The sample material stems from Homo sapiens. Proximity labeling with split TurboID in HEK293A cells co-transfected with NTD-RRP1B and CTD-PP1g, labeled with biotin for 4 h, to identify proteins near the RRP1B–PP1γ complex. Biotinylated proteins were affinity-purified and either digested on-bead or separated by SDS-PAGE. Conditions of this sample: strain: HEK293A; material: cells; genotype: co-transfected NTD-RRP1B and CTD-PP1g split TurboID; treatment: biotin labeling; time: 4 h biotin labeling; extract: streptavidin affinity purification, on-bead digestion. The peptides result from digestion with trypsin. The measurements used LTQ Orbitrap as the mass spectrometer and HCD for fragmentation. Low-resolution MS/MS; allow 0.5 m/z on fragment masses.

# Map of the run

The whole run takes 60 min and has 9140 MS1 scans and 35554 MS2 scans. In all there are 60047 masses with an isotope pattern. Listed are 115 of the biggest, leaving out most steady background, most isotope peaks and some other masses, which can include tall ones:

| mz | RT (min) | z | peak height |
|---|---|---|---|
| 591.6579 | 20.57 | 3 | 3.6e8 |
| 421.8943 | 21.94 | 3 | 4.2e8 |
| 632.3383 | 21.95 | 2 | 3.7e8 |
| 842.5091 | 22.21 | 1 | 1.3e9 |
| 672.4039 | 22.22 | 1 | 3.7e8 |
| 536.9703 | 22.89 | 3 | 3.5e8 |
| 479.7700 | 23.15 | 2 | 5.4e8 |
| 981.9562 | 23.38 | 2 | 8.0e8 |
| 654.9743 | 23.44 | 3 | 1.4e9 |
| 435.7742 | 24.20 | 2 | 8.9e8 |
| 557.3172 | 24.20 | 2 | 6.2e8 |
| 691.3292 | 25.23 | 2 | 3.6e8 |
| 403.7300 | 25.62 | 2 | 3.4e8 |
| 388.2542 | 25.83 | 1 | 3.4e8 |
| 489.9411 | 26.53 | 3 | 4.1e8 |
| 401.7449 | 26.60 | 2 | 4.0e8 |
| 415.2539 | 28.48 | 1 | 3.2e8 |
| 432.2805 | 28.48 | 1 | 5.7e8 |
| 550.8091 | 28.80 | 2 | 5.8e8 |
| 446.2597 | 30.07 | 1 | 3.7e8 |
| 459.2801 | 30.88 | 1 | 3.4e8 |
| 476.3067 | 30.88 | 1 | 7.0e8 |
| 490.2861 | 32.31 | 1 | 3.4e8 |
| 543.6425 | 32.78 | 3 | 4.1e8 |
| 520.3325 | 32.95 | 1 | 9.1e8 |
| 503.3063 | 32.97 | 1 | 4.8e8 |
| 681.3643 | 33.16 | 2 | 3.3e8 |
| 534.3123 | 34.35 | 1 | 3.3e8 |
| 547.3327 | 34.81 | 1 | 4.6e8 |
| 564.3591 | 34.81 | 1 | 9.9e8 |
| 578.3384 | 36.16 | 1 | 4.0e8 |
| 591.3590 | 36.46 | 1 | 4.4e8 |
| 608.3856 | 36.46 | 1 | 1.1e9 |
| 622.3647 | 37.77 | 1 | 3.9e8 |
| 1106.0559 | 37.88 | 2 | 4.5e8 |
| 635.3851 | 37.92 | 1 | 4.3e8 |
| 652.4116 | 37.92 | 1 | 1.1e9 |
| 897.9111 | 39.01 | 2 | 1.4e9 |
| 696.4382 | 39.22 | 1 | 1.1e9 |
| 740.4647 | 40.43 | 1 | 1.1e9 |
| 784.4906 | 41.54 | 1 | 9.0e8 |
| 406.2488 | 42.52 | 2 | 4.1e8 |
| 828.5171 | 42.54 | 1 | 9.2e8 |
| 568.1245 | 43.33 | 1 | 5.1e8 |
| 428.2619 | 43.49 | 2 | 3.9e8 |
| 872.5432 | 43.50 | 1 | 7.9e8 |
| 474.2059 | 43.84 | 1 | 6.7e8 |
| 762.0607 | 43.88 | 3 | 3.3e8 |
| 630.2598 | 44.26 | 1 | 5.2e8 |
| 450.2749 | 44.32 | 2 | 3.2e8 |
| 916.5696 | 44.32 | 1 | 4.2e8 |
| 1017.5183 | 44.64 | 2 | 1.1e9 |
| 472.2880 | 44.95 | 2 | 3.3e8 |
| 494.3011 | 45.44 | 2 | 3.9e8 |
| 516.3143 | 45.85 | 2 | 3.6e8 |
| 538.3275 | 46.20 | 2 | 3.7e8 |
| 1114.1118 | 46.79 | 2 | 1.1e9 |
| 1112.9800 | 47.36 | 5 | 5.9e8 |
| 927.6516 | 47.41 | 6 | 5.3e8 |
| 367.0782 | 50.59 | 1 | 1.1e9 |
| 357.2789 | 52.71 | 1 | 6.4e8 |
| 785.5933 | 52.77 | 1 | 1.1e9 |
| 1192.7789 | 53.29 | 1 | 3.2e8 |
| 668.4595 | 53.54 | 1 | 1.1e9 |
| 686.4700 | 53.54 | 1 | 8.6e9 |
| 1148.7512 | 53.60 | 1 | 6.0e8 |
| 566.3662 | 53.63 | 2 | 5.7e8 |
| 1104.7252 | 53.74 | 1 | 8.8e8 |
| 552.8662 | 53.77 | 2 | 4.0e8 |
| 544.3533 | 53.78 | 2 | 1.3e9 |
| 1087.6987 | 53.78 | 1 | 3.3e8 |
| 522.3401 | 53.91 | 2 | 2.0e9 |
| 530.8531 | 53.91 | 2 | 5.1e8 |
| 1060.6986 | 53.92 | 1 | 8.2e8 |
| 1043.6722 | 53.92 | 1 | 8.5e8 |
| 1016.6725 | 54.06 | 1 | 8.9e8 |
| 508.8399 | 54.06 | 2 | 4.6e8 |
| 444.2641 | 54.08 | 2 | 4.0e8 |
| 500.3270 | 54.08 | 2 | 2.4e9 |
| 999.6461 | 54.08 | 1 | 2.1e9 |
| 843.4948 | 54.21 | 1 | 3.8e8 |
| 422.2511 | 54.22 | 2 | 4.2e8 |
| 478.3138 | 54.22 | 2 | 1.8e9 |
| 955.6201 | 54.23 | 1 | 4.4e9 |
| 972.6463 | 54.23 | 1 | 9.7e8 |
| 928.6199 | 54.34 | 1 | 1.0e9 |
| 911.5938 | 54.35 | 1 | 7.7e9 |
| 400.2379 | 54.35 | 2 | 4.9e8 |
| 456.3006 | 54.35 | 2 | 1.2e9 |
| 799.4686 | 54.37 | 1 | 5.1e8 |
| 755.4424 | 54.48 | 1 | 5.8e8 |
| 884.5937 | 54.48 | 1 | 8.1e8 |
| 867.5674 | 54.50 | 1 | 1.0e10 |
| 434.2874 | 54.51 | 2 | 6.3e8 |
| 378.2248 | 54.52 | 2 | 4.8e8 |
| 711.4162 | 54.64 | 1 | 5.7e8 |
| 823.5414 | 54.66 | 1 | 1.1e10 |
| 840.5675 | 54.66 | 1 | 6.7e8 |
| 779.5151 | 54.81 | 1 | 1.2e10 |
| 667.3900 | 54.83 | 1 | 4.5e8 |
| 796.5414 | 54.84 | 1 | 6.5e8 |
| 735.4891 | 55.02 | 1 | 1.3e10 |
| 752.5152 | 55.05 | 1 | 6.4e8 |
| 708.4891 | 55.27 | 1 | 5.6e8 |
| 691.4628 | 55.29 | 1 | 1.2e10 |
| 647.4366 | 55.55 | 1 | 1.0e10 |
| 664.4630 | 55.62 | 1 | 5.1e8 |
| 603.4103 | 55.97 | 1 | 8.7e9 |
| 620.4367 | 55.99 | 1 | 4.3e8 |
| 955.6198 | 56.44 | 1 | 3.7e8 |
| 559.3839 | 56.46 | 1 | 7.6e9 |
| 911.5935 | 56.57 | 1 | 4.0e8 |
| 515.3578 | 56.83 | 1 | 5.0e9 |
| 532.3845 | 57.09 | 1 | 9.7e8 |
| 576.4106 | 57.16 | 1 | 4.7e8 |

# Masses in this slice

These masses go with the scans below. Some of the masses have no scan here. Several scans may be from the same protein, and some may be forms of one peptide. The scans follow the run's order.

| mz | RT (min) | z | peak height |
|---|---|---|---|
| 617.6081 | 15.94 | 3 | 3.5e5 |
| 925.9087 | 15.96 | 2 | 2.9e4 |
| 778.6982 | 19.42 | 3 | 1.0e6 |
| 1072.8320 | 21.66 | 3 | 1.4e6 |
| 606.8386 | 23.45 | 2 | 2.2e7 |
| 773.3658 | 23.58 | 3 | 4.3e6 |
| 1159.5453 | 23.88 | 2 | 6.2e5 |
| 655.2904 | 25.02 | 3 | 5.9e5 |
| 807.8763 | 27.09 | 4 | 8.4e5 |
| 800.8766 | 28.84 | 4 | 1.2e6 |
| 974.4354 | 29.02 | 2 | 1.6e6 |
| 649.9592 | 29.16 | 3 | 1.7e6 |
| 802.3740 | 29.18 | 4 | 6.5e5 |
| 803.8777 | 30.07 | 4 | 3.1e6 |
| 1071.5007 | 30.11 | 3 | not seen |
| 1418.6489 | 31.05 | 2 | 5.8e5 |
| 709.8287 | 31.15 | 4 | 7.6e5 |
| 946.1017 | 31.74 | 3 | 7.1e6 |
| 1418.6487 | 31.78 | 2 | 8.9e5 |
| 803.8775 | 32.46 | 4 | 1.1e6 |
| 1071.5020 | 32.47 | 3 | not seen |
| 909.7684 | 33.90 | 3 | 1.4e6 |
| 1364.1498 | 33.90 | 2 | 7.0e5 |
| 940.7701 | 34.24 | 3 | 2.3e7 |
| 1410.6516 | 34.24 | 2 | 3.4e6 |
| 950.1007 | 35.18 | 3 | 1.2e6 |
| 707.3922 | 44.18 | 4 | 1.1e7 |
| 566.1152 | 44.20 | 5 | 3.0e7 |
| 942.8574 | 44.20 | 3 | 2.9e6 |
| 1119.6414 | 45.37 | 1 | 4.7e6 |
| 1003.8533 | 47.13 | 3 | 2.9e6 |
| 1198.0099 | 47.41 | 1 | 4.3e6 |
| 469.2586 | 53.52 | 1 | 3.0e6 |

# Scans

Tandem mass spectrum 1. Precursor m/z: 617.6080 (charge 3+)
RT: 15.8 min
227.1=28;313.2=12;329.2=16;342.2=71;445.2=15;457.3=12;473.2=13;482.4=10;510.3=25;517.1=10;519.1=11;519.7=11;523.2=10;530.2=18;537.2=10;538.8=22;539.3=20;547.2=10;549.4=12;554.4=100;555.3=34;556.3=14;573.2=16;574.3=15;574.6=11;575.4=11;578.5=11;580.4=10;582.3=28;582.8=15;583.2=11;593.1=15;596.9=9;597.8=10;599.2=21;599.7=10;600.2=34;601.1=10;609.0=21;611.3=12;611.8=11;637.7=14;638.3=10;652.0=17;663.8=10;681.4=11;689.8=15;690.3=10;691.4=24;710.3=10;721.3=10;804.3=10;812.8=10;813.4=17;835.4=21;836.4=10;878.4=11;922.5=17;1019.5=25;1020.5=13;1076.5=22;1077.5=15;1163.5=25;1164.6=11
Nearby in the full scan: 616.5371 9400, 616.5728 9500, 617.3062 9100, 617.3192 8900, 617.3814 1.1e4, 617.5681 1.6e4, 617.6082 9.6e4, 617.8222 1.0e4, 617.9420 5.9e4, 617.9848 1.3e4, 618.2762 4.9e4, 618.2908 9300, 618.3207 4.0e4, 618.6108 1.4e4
Best candidate: PEDMSQSGPSGSHPQGPR
Match confidence: firm
Protein: Ribosomal RNA processing protein 1 homolog B (RRP1B, Q14684)
Assignments:
y3	329.2
y4	457.3
y5	554.4
y6	691.4
y8	835.4
y9	922.5
y10	1019.5
y10^2	510.3
y11	1076.5
y11^2	538.8
y12	1163.5
y12^2	582.3
y14^2	689.8
y16^2	813.4
b2	227.1
b3	342.2
b4	473.2
a4	445.2
b11^2 or y5-NH3	537.2
p-H2O^3	611.8
y5 iso1	555.3
y8 iso1	836.4
y10 iso1	1020.5
y11 iso1	1077.5
y12 iso1	1164.6

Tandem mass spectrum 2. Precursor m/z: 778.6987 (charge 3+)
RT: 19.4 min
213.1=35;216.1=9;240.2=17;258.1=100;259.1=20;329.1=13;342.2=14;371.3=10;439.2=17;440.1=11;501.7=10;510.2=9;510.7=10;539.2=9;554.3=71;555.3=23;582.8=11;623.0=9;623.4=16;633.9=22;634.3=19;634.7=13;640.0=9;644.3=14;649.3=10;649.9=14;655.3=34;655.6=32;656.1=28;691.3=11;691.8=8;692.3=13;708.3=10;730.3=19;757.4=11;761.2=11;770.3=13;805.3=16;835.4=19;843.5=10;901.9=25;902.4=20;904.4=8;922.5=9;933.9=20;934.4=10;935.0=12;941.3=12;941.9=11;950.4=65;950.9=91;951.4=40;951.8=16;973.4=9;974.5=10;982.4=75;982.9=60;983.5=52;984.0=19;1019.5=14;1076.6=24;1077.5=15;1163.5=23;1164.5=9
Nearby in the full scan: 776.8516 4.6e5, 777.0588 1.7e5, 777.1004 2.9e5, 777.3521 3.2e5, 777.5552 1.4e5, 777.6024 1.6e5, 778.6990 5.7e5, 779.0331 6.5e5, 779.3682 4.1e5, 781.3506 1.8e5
Compared with scan 1, the neutral mass is about 483.27 Da heavier. Shared peaks include scan 1's y5, y6, y8, y9, y10, y11, y12 and y12^2.
Best candidate: SAVLPPEDM(ox)SQSGPSGSHPQGPR
Match confidence: firm
Protein: Ribosomal RNA processing protein 1 homolog B (RRP1B, Q14684)
Assignments:
y3	329.1
y5	554.3
y6	691.3
y8	835.4
y9	922.5
y10	1019.5
y11	1076.6
y12	1163.5
y12^2	582.8
y18^2	933.9
y19^2	982.4
y19^3	655.3
b3	258.1
b4	371.3
y9-H2O	904.4
b3-H2O	240.2
b13-H2O^2 or y19-H2O^3	649.3
y5 iso1	555.3
y11 iso1	1077.5
y12 iso1	1164.5

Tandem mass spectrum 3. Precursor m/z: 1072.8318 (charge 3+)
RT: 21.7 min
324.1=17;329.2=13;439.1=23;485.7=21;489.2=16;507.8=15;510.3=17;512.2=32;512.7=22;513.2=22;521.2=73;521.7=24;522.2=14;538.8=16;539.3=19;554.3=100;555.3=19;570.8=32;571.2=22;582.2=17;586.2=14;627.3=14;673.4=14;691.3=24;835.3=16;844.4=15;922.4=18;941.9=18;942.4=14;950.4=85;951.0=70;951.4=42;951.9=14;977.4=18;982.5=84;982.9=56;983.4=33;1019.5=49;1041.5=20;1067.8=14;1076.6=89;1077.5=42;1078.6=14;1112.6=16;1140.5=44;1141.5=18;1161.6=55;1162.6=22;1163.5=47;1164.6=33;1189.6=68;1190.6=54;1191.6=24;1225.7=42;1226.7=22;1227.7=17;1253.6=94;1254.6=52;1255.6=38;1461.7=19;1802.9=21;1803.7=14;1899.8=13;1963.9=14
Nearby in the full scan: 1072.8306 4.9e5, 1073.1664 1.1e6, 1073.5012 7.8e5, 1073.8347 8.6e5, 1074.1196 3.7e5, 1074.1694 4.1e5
Against scan 2, this peptide measures about 882.40 Da heavier. Shared peaks include scan 2's y5, y6, y8, y9, y10, y11, y12 and y19^2. Shifted by that mass: scan 2's b3 to 1140.5 (b10 here), b4 to 1253.6 (b11 here).
Best candidate: AHREM(ox)LESAVLPPEDM(ox)SQSGPSGSHPQGPR
Match confidence: good
Protein: Ribosomal RNA processing protein 1 homolog B (RRP1B, Q14684)
Assignments:
y3	329.2
y5	554.3
y6	691.3
y8	835.3
y9	922.4
y10	1019.5
y10^2	510.3
y11	1076.6
y11^2	538.8
y12	1163.5
y12^2	582.2
y19	1963.9
y19^2	982.5
b8^2	485.7
b9	1041.5
b9^2	521.2
b10	1140.5
b10^2	570.8
b11	1253.6
b11^2	627.3
y6-H2O	673.4
a8	942.4
a10	1112.6
a11	1225.7
y5 iso1	555.3
y11 iso1	1077.5
b10 iso1	1141.5
y12 iso1	1164.6
b11 iso1	1254.6

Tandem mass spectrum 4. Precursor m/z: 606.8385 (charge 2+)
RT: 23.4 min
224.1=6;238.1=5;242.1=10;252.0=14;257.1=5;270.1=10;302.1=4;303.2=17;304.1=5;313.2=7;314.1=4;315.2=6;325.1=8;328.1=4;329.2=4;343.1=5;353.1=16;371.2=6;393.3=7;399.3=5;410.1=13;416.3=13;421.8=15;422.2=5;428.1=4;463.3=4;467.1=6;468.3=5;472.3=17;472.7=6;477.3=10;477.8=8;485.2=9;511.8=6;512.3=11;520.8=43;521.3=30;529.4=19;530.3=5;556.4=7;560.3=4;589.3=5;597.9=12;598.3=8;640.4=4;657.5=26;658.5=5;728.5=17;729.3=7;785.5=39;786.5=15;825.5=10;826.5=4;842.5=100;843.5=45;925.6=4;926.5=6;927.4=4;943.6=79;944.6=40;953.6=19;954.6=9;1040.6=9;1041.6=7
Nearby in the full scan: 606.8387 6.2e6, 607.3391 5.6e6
Best candidate: (fo)-GSPTGGAQLLKR
Match confidence: fair
Also possible: GS(fo)PTGGAQLLKR - speculative
Protein: Ribosomal RNA processing protein 1 homolog B (RRP1B, Q14684)
Assignments (best match):
y2	303.2
y3	416.3
y4	529.4
y5	657.5
y6	728.5
y7	785.5
y7^2	393.3
y8	842.5
y8^2	421.8
y9	943.6
y9^2	472.3
y10	1040.6
y10^2	520.8
b3	270.1
b4	371.2
b5	428.1
b6	485.2
b7	556.4
y3-NH3	399.3
y5-NH3	640.4
y8-NH3	825.5
y9-H2O	925.6
y9-NH3	926.5
b3-H2O	252.0
b4-H2O	353.1
b5-H2O	410.1
b6-H2O	467.1
a3	242.1
a4	343.1
p-H2O^2	597.9
y4 iso1	530.3
y5 iso1	658.5
y6 iso1	729.3
y7 iso1	786.5
y8-NH3 iso1	826.5
y8 iso1	843.5
y9-NH3 iso1	927.4
y9 iso1	944.6
y10 iso1	1041.6

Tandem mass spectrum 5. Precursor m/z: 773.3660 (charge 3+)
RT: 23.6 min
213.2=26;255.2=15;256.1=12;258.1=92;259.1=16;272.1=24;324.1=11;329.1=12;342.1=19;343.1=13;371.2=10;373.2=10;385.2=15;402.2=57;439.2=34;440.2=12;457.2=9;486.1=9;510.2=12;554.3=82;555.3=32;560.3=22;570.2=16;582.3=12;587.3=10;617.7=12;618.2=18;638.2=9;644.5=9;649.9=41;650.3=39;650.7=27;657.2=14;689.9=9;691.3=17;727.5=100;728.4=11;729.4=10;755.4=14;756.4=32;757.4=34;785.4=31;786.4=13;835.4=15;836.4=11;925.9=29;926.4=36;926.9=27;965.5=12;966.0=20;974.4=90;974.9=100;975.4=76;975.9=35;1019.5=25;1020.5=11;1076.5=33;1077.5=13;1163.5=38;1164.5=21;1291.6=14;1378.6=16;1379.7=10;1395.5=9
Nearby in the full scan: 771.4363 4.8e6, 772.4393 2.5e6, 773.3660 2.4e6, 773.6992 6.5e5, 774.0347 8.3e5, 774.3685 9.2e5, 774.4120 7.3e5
Against scan 2, the neutral mass is about 16.00 Da lighter. The peaks in common include scan 2's b4, y3, y5, y6, y8, y10, y11 and y12.
Best candidate: SAVLPPEDMSQSGPSGSHPQGPR
Match confidence: firm
Protein: Ribosomal RNA processing protein 1 homolog B (RRP1B, Q14684)
Assignments:
y2	272.1
y3	329.1
y4	457.2
y5	554.3
y6	691.3
y8	835.4
y10	1019.5
y10^2	510.2
y11	1076.5
y12	1163.5
y12^2	582.3
y13	1291.6
y14	1378.6
y15^2	755.4
y18^2	926.4
y18^3	617.7
y19^2	974.9
b3	258.1
b4	371.2
b13^2	650.3
y2-NH3	255.2
y4-H2O	439.2
y19-H2O^2	965.5
y14^2 or b14-H2O^2	689.9
y5 iso1	555.3
y10 iso1	1020.5
y11 iso1	1077.5
y12 iso1	1164.5
y14 iso1	1379.7

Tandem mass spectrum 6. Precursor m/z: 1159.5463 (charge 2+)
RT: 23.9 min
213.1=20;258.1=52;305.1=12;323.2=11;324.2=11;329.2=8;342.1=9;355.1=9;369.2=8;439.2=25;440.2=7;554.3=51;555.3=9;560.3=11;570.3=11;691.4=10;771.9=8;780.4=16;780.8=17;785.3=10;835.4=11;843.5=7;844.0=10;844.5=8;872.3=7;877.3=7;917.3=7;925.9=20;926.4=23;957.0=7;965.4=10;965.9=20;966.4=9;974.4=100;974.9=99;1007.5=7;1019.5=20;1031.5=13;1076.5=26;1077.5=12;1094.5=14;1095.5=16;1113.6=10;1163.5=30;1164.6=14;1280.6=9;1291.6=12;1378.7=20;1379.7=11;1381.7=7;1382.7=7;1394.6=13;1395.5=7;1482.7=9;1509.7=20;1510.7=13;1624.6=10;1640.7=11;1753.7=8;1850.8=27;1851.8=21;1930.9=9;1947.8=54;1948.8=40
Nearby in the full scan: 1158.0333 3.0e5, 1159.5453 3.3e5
Same neutral mass as scan 5, at another charge and at about the same time. Shared peaks include scan 5's y8, y10, y11, y12, y13, y14, y18^2 and y19^2.
Best candidate: SAVLPPEDMSQSGPSGSHPQGPR
Match confidence: firm
Protein: Ribosomal RNA processing protein 1 homolog B (RRP1B, Q14684)
Assignments:
y3	329.2
y5	554.3
y6	691.4
y8	835.4
y10	1019.5
y11	1076.5
y12	1163.5
y13	1291.6
y14	1378.7
y15	1509.7
y16	1624.6
y17	1753.7
y17^2	877.3
y18	1850.8
y18^2	926.4
y19	1947.8
y19^2	974.4
b3	258.1
y4-H2O	439.2
y19-NH3	1930.9
y5 iso1	555.3
y11 iso1	1077.5
y12 iso1	1164.6
y15 iso1	1510.7
y18 iso1	1851.8
y19 iso1	1948.8

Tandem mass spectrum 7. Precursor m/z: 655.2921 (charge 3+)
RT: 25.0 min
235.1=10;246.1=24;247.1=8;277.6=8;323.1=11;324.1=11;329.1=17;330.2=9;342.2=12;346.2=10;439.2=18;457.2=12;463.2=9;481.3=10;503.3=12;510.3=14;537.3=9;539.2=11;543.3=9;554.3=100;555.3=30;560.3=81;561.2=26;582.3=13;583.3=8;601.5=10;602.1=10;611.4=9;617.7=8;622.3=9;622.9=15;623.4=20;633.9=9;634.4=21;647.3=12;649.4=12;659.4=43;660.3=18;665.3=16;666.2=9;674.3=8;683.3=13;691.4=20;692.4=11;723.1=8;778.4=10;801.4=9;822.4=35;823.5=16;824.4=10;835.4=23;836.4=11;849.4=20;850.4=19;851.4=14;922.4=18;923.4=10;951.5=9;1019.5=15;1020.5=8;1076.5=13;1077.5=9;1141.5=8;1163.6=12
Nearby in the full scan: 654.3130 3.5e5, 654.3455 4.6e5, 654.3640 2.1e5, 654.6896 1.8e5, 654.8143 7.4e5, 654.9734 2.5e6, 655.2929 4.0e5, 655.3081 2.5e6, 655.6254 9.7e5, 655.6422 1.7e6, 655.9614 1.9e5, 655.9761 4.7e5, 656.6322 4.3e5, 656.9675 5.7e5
Compared with scan 2, the neutral mass is about 370.22 Da lighter. Recurring here: scan 2's y5, y6, y8, y9, y10, y11, y12 and y12^2.
Best candidate: PPEDM(ox)SQSGPSGSHPQGPR
Match confidence: firm
Protein: Ribosomal RNA processing protein 1 homolog B (RRP1B, Q14684)
Assignments:
y3	329.1
y4	457.2
y5	554.3
y6	691.4
y6^2	346.2
y7	778.4
y8	835.4
y9	922.4
y10	1019.5
y10^2	510.3
y11	1076.5
y11^2	539.2
y12	1163.6
y12^2	582.3
b3	324.1
b7	801.4
y5-NH3	537.3
y6-NH3	674.3
b4 or y4-H2O	439.2
p-H2O^3	649.4
y5 iso1	555.3
y6 iso1	692.4
y8 iso1	836.4
y9 iso1	923.4
y10 iso1	1020.5
y11 iso1	1077.5

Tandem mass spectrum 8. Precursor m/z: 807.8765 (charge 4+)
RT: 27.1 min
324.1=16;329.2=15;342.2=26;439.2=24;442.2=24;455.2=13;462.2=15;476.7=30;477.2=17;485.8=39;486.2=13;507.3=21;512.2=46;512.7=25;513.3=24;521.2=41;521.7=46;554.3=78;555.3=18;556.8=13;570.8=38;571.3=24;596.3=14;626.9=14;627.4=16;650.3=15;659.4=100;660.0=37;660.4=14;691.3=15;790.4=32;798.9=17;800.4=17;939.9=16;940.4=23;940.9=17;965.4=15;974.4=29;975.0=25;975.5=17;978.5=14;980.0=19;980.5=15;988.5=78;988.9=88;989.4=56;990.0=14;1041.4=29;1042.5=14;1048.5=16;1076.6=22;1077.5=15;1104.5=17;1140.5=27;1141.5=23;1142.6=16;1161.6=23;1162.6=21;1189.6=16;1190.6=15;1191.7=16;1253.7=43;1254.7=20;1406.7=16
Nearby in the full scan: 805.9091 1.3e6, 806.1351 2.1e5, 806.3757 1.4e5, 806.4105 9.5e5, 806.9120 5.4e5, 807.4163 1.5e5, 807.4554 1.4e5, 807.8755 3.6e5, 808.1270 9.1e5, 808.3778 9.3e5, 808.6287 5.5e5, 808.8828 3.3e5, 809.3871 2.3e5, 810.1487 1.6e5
Best candidate: AHREM(ox)LESAVLPPEDMSQS(fo)GPSGSHPQGPR
Match confidence: speculative
Also possible: AHREM(ox)LESAVLPPEDMSQSGPS(fo)GSHPQGPR - speculative; AHREM(ox)LESAVLPPEDMSQSGPSGS(fo)HPQGPR - speculative
Protein: Ribosomal RNA processing protein 1 homolog B (RRP1B, Q14684)
Assignments (best match):
y3	329.2
y5	554.3
y6	691.3
y11	1076.6
y12	1191.7
y12^2	596.3
y14	1406.7
y18^2	940.4
y19^2	988.9
y19^3	659.4
b7^2	442.2
b8^2	485.8
b9	1041.4
b9^2	521.7
b10	1140.5
b10^2	570.8
b11	1253.7
b22^3	798.9
y4-H2O	439.2
b4-NH3	477.2
b11^2 or y18^3	627.4
y5 iso1	555.3
b9 iso1	1042.5
y11 iso1	1077.5
b10 iso1	1141.5
b11 iso1	1254.7

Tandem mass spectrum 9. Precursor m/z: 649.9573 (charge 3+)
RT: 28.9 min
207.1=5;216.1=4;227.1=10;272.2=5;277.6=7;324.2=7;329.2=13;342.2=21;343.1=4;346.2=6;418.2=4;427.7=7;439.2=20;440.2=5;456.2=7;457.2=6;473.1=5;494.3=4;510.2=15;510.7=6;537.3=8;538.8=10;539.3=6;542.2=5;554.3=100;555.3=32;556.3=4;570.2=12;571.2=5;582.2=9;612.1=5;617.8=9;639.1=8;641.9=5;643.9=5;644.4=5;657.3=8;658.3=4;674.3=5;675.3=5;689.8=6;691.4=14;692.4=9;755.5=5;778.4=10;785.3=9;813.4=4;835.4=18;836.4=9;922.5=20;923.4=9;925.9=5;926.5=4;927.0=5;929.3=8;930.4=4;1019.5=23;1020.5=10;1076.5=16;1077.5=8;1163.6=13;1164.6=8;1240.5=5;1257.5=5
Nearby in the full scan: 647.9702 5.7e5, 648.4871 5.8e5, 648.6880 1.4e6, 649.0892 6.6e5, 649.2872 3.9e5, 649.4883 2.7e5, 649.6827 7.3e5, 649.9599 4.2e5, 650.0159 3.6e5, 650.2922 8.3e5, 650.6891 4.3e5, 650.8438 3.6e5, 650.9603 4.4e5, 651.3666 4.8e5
Relative to scan 7, this peptide measures about 16.00 Da lighter. Recurring here: scan 7's y8, y9, y10, y10^2, y11, y11^2, y12 and y12^2. Shifted by that mass: scan 7's b7 to 785.3.
Best candidate: PPEDMSQSGPSGSHPQGPR
Match confidence: firm
Protein: Ribosomal RNA processing protein 1 homolog B (RRP1B, Q14684)
Assignments:
y2	272.2
y3	329.2
y5	554.3
y5^2	277.6
y6	691.4
y6^2	346.2
y7	778.4
y8	835.4
y8^2	418.2
y9	922.5
y10	1019.5
y10^2	510.2
y11	1076.5
y11^2	538.8
y12	1163.6
y12^2	582.2
y14^2	689.8
y15^2	755.5
y18^2	925.9
y18^3	617.8
b3	324.2
b4	439.2
b5	570.2
b6	657.3
b7	785.3
b9	929.3
b13	1257.5
y5-NH3	537.3
y6-NH3	674.3
b9-H2O^2	456.2
b13-NH3	1240.5
y5 iso1	555.3
b5 iso1	571.2
b6 iso1	658.3
y8 iso1	836.4
y9 iso1	923.4
b9 iso1	930.4
y10 iso1	1020.5
y11 iso1	1077.5
y12 iso1	1164.6

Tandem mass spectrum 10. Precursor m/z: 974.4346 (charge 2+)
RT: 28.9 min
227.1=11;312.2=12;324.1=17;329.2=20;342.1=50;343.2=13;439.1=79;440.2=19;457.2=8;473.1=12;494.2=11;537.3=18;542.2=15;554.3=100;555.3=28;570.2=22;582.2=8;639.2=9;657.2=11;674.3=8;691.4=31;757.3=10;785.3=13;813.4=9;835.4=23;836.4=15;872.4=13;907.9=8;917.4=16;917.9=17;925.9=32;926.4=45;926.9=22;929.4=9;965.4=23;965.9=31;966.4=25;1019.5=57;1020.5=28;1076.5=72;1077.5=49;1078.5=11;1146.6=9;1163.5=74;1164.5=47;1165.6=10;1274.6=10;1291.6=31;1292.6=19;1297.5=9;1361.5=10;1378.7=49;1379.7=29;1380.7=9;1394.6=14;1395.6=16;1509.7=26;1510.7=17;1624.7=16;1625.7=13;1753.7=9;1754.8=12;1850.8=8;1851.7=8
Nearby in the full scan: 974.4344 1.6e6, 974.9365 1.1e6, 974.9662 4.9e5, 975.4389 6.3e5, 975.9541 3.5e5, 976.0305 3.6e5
The same neutral mass as scan 9, at another charge and at about the same time. Shared peaks include scan 9's y5, y6, y8, y10, y11, y12, y12^2 and y18^2.
Best candidate: PPEDMSQSGPSGSHPQGPR
Match confidence: firm
Protein: Ribosomal RNA processing protein 1 homolog B (RRP1B, Q14684)
Assignments:
y3	329.2
y4	457.2
y5	554.3
y6	691.4
y8	835.4
y10	1019.5
y11	1076.5
y12	1163.5
y12^2	582.2
y13	1291.6
y14	1378.7
y15	1509.7
y16	1624.7
y17	1753.7
y18	1850.8
y18^2	926.4
b3	324.1
b4	439.1
b5	570.2
b6	657.2
b7	785.3
b8	872.4
b9	929.4
b14	1394.6
y3-NH3	312.2
y5-NH3	537.3
y6-NH3	674.3
y12-NH3	1146.6
y13-NH3	1274.6
b6-H2O	639.2
a5	542.2
a7	757.3
p-H2O^2	965.9
p-NH3^2	966.4
b4 iso1	440.2
y5 iso1	555.3
y8 iso1	836.4
y10 iso1	1020.5
y11 iso1	1077.5
y12 iso1	1164.5
y13 iso1	1292.6
y14 iso1	1379.7
y15 iso1	1510.7
y16 iso1	1625.7
y17 iso1	1754.8
y18 iso1	1851.7

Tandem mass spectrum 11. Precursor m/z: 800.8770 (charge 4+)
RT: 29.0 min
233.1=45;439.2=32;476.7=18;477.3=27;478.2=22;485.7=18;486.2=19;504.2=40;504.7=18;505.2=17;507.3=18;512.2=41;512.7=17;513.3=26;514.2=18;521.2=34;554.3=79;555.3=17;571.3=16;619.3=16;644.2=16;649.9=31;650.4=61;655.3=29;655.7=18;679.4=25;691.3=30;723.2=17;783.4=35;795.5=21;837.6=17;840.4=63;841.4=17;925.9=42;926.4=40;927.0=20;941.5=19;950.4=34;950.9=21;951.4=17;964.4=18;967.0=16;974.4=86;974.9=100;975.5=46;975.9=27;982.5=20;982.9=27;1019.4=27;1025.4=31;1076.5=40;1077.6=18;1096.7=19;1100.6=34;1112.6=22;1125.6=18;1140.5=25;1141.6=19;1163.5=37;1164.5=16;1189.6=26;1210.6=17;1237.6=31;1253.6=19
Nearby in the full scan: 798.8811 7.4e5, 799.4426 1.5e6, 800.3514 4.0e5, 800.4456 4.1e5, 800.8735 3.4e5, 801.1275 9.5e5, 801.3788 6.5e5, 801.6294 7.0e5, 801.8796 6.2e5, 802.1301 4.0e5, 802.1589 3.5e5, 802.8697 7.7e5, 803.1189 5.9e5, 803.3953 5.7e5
Against scan 3, this peptide measures about 15.99 Da lighter. Recurring here: scan 3's b9^2, b10, b11, y5, y6, y10, y11 and y12. Moved by the same mass, divided by the ion's charge: that scan's y19^2 to 974.9.
Best candidate: AHREM(ox)LESAVLPPEDMSQSGPSGSHPQGPR
Match confidence: fair
Also possible: AHREMLESAVLPPEDM(ox)SQSGPSGSHPQGPR - speculative
Protein: Ribosomal RNA processing protein 1 homolog B (RRP1B, Q14684)
Assignments (best match):
y5	554.3
y6	691.3
y10	1019.4
y11	1076.5
y12	1163.5
y15^3	504.2
y18^2	925.9
y19^2	974.9
y19^3	649.9
b8^2	486.2
b9^2	521.2
b10	1140.5
b11	1253.6
y4-H2O	439.2
b15-H2O^2 or b24^3	837.6
y5 iso1	555.3
y11 iso1	1077.6
b10 iso1	1141.6
y12 iso1	1164.5

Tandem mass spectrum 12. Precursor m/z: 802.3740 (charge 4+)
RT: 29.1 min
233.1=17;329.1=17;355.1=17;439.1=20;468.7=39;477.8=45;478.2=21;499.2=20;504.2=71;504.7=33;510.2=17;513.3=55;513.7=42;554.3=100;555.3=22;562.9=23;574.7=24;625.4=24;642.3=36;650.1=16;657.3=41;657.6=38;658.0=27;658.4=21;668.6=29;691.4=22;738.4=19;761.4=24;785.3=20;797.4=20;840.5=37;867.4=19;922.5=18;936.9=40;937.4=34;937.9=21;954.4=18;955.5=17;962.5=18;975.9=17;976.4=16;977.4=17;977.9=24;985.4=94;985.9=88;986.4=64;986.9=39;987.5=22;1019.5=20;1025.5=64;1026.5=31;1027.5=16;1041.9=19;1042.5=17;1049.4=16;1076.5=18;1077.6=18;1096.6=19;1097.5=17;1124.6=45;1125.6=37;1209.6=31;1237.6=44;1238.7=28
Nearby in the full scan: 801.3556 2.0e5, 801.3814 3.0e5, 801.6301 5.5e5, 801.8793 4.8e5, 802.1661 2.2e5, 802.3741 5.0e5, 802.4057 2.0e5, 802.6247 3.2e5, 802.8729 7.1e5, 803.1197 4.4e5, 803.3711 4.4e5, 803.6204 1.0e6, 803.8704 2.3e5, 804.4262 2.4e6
Against scan 3, the neutral mass is about 10.01 Da lighter. Recurring here: scan 3's y3, y5, y6, y9, y10, y10^2 and y11.
Best candidate: AHREMLESAVLPPEDMSQSGPSGSHPQGPR + a sodium ion in place of a proton (+21.982 Da) (site open)
Match confidence: good
Protein: Ribosomal RNA processing protein 1 homolog B (RRP1B, Q14684)
Assignments:
y3	329.1
y5	554.3
y6	691.4
y9	922.5
y10	1019.5
y10^2	510.2
y11	1076.5
y15^3	504.2
y18^2	936.9
y19^2	985.4
y19^3	657.6
y20^2	1041.9
b5	625.4
b6	738.4
b7	867.4
b8	954.4
b8^2	477.8
b9	1025.5
b9^2	513.3
b10	1124.6
b10^2	562.9
b11	1237.6
y4-H2O	439.1
y7-NH3	761.4
y5 iso1	555.3
b9 iso1	1026.5
b10 iso1	1125.6
b11 iso1	1238.7

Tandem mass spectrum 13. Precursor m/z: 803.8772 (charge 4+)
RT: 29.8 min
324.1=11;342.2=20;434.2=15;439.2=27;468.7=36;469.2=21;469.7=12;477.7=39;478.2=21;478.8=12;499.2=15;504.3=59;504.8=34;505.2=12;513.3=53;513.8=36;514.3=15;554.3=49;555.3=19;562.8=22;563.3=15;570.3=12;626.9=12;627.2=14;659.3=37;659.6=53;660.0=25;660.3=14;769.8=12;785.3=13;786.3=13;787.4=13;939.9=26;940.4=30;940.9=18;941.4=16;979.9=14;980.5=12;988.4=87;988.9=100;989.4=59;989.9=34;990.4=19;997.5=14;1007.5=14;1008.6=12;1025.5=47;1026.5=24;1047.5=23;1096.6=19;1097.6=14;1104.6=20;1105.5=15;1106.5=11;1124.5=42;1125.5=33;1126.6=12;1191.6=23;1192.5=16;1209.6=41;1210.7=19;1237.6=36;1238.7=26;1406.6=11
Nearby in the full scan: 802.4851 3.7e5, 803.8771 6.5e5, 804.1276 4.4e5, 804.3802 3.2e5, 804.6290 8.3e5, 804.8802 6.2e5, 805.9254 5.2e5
Best candidate: AHREMLESAVLPPEDMSQSGPSGS(fo)HPQGPR
Match confidence: speculative
Also possible: AHREMLESAVLPPEDMSQSGPS(fo)GSHPQGPR - speculative; AHREMLESAVLPPEDMSQS(fo)GPSGSHPQGPR - speculative
Protein: Ribosomal RNA processing protein 1 homolog B (RRP1B, Q14684), if the peptide is right
Assignments (best match):
y5	554.3
y10	1047.5
y11	1104.6
y12	1191.6
y14	1406.6
y15^2	769.8
y18^2	940.4
y18^3	627.2
y19^2	988.4
y19^3	659.6
b7^2	434.2
b8^2	477.7
b9	1025.5
b10	1124.5
b10^2	562.8
b11	1237.6
b9-H2O	1007.5
a9	997.5
a10	1096.6
a11	1209.6
b9^2 or y15^3	513.3
y5 iso1	555.3
b9-H2O iso1	1008.6
b9 iso1	1026.5
y11 iso1	1105.5
b10 iso1	1125.5
y12 iso1	1192.5
b11 iso1	1238.7

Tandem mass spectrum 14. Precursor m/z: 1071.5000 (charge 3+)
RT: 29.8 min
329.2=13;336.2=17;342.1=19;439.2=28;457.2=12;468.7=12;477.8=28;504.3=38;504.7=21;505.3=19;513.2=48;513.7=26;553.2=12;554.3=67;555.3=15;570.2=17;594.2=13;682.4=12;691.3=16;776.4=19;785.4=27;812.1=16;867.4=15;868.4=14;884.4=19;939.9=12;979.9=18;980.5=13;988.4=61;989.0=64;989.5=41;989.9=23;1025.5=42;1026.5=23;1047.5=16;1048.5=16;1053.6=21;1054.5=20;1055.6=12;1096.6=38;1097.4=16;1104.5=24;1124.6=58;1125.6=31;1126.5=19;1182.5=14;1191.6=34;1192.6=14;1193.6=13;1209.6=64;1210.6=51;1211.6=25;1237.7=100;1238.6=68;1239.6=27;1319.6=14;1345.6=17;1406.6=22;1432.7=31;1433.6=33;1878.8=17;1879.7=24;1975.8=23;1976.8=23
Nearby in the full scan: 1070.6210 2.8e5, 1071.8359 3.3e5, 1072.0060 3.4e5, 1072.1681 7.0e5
Best candidate: AHREMLESAVLPPEDMSQSGPSGS(fo)HPQGPR
Match confidence: tentative
Also possible: AHREMLESAVLPPEDMSQSGPS(fo)GSHPQGPR - tentative
Protein: Ribosomal RNA processing protein 1 homolog B (RRP1B, Q14684)
Assignments (best match):
y3	329.2
y4	457.2
y5	554.3
y6	691.3
y10	1047.5
y11	1104.5
y12	1191.6
y13	1319.6
y14	1406.6
y18	1878.8
y18^2	939.9
y19	1975.8
y19^2	988.4
b7	867.4
b8^2	477.8
b9	1025.5
b10	1124.6
b11	1237.7
y4-H2O	439.2
b27-H2O^2	1433.6
a10	1096.6
a11	1209.6
b9^2 or y15^3	513.2
y5 iso1	555.3
b9 iso1	1026.5
b10 iso1	1125.6
y12 iso1	1192.6
b11 iso1	1238.6
y18 iso1	1879.7
y19 iso1	1976.8

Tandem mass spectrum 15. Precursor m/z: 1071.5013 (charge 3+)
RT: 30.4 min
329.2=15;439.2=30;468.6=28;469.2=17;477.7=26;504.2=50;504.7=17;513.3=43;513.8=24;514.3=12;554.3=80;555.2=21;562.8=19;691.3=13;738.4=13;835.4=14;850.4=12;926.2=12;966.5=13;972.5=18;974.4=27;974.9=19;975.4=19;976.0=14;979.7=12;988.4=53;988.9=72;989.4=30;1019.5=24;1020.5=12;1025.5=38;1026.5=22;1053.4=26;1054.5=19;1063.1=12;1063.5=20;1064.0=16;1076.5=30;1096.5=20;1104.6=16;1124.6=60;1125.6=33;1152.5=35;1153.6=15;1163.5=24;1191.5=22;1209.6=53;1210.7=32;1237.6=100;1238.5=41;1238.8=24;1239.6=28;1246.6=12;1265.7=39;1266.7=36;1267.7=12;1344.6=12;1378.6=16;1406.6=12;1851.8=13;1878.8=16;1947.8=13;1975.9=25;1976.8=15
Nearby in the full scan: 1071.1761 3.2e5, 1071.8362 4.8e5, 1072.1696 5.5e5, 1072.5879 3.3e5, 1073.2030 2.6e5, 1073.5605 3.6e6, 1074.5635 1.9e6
Best candidate: no reliable match

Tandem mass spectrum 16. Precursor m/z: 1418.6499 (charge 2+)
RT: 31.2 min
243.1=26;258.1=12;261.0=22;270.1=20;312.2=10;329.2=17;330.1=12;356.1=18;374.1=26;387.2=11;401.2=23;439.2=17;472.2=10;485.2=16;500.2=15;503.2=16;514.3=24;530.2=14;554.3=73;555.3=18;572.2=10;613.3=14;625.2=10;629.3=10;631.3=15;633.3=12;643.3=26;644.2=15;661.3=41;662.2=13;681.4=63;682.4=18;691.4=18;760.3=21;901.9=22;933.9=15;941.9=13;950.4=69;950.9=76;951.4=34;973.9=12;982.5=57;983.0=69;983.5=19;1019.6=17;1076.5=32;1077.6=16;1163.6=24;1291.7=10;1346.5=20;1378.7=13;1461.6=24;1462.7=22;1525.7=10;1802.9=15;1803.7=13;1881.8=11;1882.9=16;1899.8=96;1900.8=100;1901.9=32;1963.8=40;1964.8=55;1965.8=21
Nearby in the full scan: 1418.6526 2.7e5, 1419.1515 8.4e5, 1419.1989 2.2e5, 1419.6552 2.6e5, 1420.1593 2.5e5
Relative to scan 3, this peptide measures about 380.19 Da lighter. Shared peaks include that scan's y3, y5, y6, y10, y11, y12, y19 and y19^2. Moved by the same mass: that scan's b9 to 661.3 (b6 here), b10 to 760.3 (b7 here).
Best candidate: EMLESAVLPPEDM(ox)SQSGPSGSHPQGPR
Match confidence: firm
Protein: Ribosomal RNA processing protein 1 homolog B (RRP1B, Q14684)
Assignments:
y3	329.2
y5	554.3
y6	691.4
y10	1019.6
y11	1076.5
y12	1163.6
y13	1291.7
y14	1378.7
y15	1525.7
y18^2	933.9
y19	1963.8
y19^2	982.5
b2	261.0
b3	374.1
b4	503.2
b6	661.3
b7	760.3
y3-NH3	312.2
y4-H2O	439.2
b2-H2O	243.1
b3-H2O	356.1
b4-H2O	485.2
b5-H2O	572.2
b6-H2O	643.3
a6	633.3
y5 iso1	555.3
b6 iso1	662.2
y11 iso1	1077.6
y19 iso1	1964.8

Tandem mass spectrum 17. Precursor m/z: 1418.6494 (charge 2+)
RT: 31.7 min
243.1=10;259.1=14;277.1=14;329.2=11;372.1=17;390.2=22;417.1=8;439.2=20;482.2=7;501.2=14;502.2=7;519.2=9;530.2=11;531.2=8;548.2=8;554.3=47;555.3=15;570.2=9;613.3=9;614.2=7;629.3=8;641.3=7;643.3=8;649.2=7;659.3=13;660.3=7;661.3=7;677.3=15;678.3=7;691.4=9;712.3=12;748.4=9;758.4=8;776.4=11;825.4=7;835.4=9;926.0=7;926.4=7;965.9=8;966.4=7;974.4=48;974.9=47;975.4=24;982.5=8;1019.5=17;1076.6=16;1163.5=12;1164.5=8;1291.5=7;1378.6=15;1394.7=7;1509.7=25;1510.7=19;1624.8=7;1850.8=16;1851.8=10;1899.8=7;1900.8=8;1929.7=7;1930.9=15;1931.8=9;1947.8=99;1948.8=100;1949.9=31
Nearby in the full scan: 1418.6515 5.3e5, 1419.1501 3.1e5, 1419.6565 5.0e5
The same precursor as scan 16. A modification may sit on another residue here, which would move the fragments between the two sites. Shared peaks include that scan's y3, y5, y6, y10, y11, y12, y13 and y14.
Best candidate: EM(ox)LESAVLPPEDMSQSGPSGSHPQGPR
Match confidence: firm
Protein: Ribosomal RNA processing protein 1 homolog B (RRP1B, Q14684)
Assignments:
y3	329.2
y5	554.3
y6	691.4
y8	835.4
y10	1019.5
y11	1076.6
y12	1163.5
y13	1291.5
y14	1378.6
y15	1509.7
y16	1624.8
y18	1850.8
y18^2	926.0
y19	1947.8
y19^2	974.4
b2	277.1
b3	390.2
b4	519.2
b6	677.3
b7	776.4
y4-H2O	439.2
y19-H2O	1929.7
y19-NH3	1930.9
b2-H2O	259.1
b3-H2O	372.1
b4-H2O	501.2
b6-H2O	659.3
b7-H2O	758.4
a6	649.2
a7	748.4
y5 iso1	555.3
b6 iso1	678.3
y12 iso1	1164.5
y15 iso1	1510.7
y18 iso1	1851.8
y19-NH3 iso1	1931.8
y19 iso1	1948.8

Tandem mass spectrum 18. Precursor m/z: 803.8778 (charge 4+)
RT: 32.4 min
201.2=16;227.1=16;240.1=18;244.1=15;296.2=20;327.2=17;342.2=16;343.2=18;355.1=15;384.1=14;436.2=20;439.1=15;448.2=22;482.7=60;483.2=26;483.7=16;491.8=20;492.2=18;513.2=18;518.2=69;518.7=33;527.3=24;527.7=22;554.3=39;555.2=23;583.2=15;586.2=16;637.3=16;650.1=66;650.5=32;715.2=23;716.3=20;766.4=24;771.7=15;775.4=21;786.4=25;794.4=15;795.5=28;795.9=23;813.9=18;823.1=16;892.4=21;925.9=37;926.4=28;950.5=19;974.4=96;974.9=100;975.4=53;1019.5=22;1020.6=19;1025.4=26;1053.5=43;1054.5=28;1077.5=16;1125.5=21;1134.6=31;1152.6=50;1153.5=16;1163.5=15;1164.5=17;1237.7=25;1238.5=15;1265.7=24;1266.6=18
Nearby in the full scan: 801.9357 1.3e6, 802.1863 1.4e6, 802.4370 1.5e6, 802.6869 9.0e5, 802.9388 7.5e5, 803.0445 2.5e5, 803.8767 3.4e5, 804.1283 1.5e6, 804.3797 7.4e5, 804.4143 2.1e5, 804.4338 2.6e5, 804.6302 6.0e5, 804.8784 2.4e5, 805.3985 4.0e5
Best candidate: no confident match

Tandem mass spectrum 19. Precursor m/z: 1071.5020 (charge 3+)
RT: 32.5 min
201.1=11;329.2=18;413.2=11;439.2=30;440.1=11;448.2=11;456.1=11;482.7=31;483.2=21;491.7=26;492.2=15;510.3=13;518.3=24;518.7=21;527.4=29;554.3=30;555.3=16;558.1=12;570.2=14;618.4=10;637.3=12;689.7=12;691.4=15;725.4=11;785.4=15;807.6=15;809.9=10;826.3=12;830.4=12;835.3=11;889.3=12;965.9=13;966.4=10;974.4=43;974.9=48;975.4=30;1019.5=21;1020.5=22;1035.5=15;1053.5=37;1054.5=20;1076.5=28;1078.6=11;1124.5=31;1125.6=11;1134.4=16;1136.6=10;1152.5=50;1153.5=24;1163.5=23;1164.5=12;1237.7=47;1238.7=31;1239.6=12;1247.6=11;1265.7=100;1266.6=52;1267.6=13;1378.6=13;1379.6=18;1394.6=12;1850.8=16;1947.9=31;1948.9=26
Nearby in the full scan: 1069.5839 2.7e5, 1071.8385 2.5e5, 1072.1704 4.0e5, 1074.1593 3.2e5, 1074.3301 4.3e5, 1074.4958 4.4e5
Best candidate: no peptide assigned

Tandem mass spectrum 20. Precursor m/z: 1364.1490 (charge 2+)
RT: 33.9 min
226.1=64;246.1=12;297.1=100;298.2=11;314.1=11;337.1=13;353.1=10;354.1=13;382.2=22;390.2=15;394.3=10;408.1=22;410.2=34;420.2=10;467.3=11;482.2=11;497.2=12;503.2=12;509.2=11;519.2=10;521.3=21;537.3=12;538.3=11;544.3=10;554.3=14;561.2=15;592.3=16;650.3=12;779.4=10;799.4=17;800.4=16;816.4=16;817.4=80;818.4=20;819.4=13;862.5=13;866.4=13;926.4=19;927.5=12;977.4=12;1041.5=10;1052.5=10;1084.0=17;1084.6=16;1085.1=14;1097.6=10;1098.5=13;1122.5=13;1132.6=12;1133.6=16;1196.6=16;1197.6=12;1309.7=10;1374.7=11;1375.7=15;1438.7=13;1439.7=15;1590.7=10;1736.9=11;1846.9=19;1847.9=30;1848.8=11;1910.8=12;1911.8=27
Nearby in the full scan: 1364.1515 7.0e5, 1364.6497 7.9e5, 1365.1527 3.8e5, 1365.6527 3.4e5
Best candidate: VM(ox)SNLVEHNGVLESEAGQPQALGSSGT
Match confidence: good
Protein: Ribosomal RNA processing protein 1 homolog B (RRP1B, Q14684)
Assignments:
y5	408.1
y6	521.3
y7	592.3
y9	817.4
y22^2	1084.0
b5	561.2
b8	926.4
b10	1097.6
b11	1196.6
b12	1309.7
b13	1438.7
b18	1910.8
y3-H2O	246.1
y5-H2O	390.2
y6-H2O	503.2
y9-H2O	799.4
b5-NH3	544.3
a4	420.2
y9 iso1	818.4
b13 iso1	1439.7

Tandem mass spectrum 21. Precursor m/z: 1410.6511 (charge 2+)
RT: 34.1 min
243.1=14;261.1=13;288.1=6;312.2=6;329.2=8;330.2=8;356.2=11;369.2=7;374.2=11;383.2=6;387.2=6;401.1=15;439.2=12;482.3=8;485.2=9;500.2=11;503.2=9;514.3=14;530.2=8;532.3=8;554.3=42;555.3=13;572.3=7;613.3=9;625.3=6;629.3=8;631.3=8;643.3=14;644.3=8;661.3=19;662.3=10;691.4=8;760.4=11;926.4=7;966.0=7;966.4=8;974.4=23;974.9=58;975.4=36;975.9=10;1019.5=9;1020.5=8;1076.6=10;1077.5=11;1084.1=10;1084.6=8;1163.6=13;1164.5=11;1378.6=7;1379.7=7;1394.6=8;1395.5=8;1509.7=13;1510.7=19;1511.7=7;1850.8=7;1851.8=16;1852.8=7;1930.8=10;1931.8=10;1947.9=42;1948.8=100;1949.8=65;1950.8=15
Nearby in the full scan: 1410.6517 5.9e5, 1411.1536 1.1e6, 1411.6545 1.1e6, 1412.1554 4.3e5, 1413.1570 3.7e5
Relative to scan 17, this peptide measures about 16.00 Da lighter. Shared peaks include that scan's y11, y12, y14, y15, y18, y18^2, y19 and y19^2. Shifted by that mass: that scan's b2 to 261.1, b3 to 374.2, b4 to 503.2, b6 to 661.3, b7 to 760.4.
Best candidate: EMLESAVLPPEDMSQSGPSGSHPQGPR
Match confidence: firm
Protein: Ribosomal RNA processing protein 1 homolog B (RRP1B, Q14684)
Assignments:
y3	329.2
y5	554.3
y6	691.4
y10	1019.5
y11	1076.6
y12	1163.6
y14	1378.6
y15	1509.7
y18	1850.8
y18^2	926.4
y19	1947.9
y19^2	974.4
b2	261.1
b3	374.2
b4	503.2
b6	661.3
b7	760.4
y3-NH3	312.2
y4-H2O	439.2
y19-NH3	1930.8
b2-H2O	243.1
b3-H2O	356.2
b4-H2O	485.2
b5-H2O	572.3
b6-H2O	643.3
y5 iso1	555.3
b6 iso1	662.3
y12 iso1	1164.5
y14 iso1	1379.7
y19-NH3 iso1	1931.8

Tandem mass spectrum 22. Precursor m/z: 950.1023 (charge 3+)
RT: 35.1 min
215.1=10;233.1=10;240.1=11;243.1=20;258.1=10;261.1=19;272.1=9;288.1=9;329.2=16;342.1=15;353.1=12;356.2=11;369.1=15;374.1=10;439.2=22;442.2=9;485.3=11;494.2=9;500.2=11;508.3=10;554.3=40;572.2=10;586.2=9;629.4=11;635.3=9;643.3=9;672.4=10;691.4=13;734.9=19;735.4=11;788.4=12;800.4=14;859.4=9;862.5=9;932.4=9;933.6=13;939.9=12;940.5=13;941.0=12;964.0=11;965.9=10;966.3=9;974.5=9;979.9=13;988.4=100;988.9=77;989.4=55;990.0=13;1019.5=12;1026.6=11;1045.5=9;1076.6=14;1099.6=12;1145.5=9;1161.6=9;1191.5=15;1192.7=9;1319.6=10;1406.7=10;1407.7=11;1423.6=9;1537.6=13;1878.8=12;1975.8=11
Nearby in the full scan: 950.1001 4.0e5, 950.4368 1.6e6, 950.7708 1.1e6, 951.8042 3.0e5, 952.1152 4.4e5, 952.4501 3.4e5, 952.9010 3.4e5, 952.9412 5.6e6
Compared with scan 21, this peptide measures about 28.00 Da heavier. The peaks in common include that scan's b2, b3, y3, y5, y6, y10 and y11. Moved by the same mass, divided by the ion's charge: that scan's y12 to 1191.5, y14 to 1406.7, y15 to 1537.6, y18 to 1878.8, y18^2 to 939.9.
Best candidate: EMLESAVLPPEDMSQS(fo)GPSGSHPQGPR
Match confidence: good
Protein: Ribosomal RNA processing protein 1 homolog B (RRP1B, Q14684)
Assignments:
y2	272.1
y3	329.2
y5	554.3
y6	691.4
y10	1019.5
y11	1076.6
y12	1191.5
y13	1319.6
y14	1406.7
y15	1537.6
y18	1878.8
y18^2	939.9
y19	1975.8
y19^2	988.4
y20^2	1045.5
b2	261.1
b3	374.1
b18^2	964.0
y4-H2O	439.2
b2-H2O	243.1
b3-H2O	356.2
b4-H2O	485.3
b5-H2O	572.2
b6-H2O	643.3
a2	233.1
y12 iso1	1192.7
y14 iso1	1407.7

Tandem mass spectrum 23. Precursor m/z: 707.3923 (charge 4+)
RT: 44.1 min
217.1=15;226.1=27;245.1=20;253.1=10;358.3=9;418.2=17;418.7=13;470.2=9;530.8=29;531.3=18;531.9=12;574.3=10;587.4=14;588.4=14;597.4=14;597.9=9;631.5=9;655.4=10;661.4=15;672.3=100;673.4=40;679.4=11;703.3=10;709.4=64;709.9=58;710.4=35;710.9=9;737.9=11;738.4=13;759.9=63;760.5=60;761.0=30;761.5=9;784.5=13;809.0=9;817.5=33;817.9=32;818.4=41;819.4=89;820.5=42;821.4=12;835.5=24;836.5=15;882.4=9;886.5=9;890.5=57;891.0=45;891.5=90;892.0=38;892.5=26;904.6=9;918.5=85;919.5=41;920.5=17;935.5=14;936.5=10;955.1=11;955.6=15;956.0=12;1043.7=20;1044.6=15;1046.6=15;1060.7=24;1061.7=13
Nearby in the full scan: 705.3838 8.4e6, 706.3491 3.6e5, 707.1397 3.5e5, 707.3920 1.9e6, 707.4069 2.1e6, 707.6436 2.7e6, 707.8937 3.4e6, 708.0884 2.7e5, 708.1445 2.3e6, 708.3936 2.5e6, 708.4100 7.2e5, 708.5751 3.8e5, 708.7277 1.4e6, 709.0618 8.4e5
Best candidate: LRAESDFVKFDTPFLPKPLFFRR
Match confidence: firm
Protein: Ribosomal RNA processing protein 1 homolog B (RRP1B, Q14684)
Assignments:
y5	738.4
y6	835.5
y6^2	418.2
y8	1060.7
y8^2	530.8
y9^2	587.4
y11^2	709.4
y12^2	759.9
y13^2	817.9
y14^2	891.5
y15^2	955.1
b4	470.2
b6	672.3
b7	819.4
b8	918.5
b9	1046.6
b10^2	597.4
y8-NH3	1043.7
b2-NH3	253.1
b6 iso1	673.4
b7 iso1	820.5
y6 iso1	836.5
b8 iso1	919.5
y8-NH3 iso1	1044.6
y8 iso1	1061.7

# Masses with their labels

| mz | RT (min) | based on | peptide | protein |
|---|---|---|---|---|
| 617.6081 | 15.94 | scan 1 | PEDMSQSGPSGSHPQGPR | RRP1B |
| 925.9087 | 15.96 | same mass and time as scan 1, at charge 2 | PEDMSQSGPSGSHPQGPR | RRP1B |
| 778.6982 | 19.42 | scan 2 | SAVLPPEDM(ox)SQSGPSGSHPQGPR | RRP1B |
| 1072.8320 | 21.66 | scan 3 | AHREM(ox)LESAVLPPEDM(ox)SQSGPSGSHPQGPR | RRP1B |
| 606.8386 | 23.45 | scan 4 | (fo)-GSPTGGAQLLKR (site uncertain) | RRP1B |
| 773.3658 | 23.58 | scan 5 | SAVLPPEDMSQSGPSGSHPQGPR | RRP1B |
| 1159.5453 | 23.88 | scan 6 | SAVLPPEDMSQSGPSGSHPQGPR | RRP1B |
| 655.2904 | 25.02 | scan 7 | PPEDM(ox)SQSGPSGSHPQGPR | RRP1B |
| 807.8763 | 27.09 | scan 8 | AHREM(ox)LESAVLPPEDMSQS(fo)GPSGSHPQGPR (site uncertain) | RRP1B |
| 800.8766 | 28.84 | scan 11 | AHREM(ox)LESAVLPPEDMSQSGPSGSHPQGPR (site uncertain) | RRP1B |
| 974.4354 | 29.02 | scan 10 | PPEDMSQSGPSGSHPQGPR | RRP1B |
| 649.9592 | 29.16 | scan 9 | PPEDMSQSGPSGSHPQGPR | RRP1B |
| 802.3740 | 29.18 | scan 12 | AHREMLESAVLPPEDMSQSGPSGSHPQGPR, carrying a sodium ion in place of a proton (+21.982 Da) at an undetermined site | RRP1B |
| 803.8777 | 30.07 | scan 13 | AHREMLESAVLPPEDMSQSGPSGS(fo)HPQGPR (only a guess) | RRP1B, if the peptide is right |
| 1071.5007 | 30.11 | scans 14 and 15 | AHREMLESAVLPPEDMSQSGPSGS(fo)HPQGPR (site uncertain) | RRP1B |
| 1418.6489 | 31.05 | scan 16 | EMLESAVLPPEDM(ox)SQSGPSGSHPQGPR | RRP1B |
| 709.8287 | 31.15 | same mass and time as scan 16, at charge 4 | EMLESAVLPPEDM(ox)SQSGPSGSHPQGPR | RRP1B |
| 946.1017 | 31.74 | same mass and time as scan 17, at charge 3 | EM(ox)LESAVLPPEDMSQSGPSGSHPQGPR | RRP1B |
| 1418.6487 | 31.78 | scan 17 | EM(ox)LESAVLPPEDMSQSGPSGSHPQGPR | RRP1B |
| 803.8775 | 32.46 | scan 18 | not assigned | - |
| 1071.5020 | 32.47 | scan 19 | not assigned | - |
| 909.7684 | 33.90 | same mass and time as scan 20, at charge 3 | VM(ox)SNLVEHNGVLESEAGQPQALGSSGT | RRP1B |
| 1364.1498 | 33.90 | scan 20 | VM(ox)SNLVEHNGVLESEAGQPQALGSSGT | RRP1B |
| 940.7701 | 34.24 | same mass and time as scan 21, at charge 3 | EMLESAVLPPEDMSQSGPSGSHPQGPR | RRP1B |
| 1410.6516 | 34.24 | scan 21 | EMLESAVLPPEDMSQSGPSGSHPQGPR | RRP1B |
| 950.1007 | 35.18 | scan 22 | EMLESAVLPPEDMSQS(fo)GPSGSHPQGPR | RRP1B |
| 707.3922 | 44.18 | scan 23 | LRAESDFVKFDTPFLPKPLFFRR | RRP1B |
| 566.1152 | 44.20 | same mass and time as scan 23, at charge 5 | LRAESDFVKFDTPFLPKPLFFRR | RRP1B |
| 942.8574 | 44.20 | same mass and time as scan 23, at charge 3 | LRAESDFVKFDTPFLPKPLFFRR | RRP1B |
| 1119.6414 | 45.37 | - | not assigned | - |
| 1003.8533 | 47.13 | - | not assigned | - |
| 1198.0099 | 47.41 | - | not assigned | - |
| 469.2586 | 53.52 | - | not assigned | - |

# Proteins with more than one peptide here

- Scans 1, 2, 3, 4, 5, 6, 7, 8, 9, 10, 11, 12, 14, 16, 17, 20, 21, 22 and 23: 8 peptides of Ribosomal RNA processing protein 1 homolog B (RRP1B, Q14684). These scans cover residues 482-523, 601-627 and 636-658 of its 758 residues. Scan 13 may belong here too.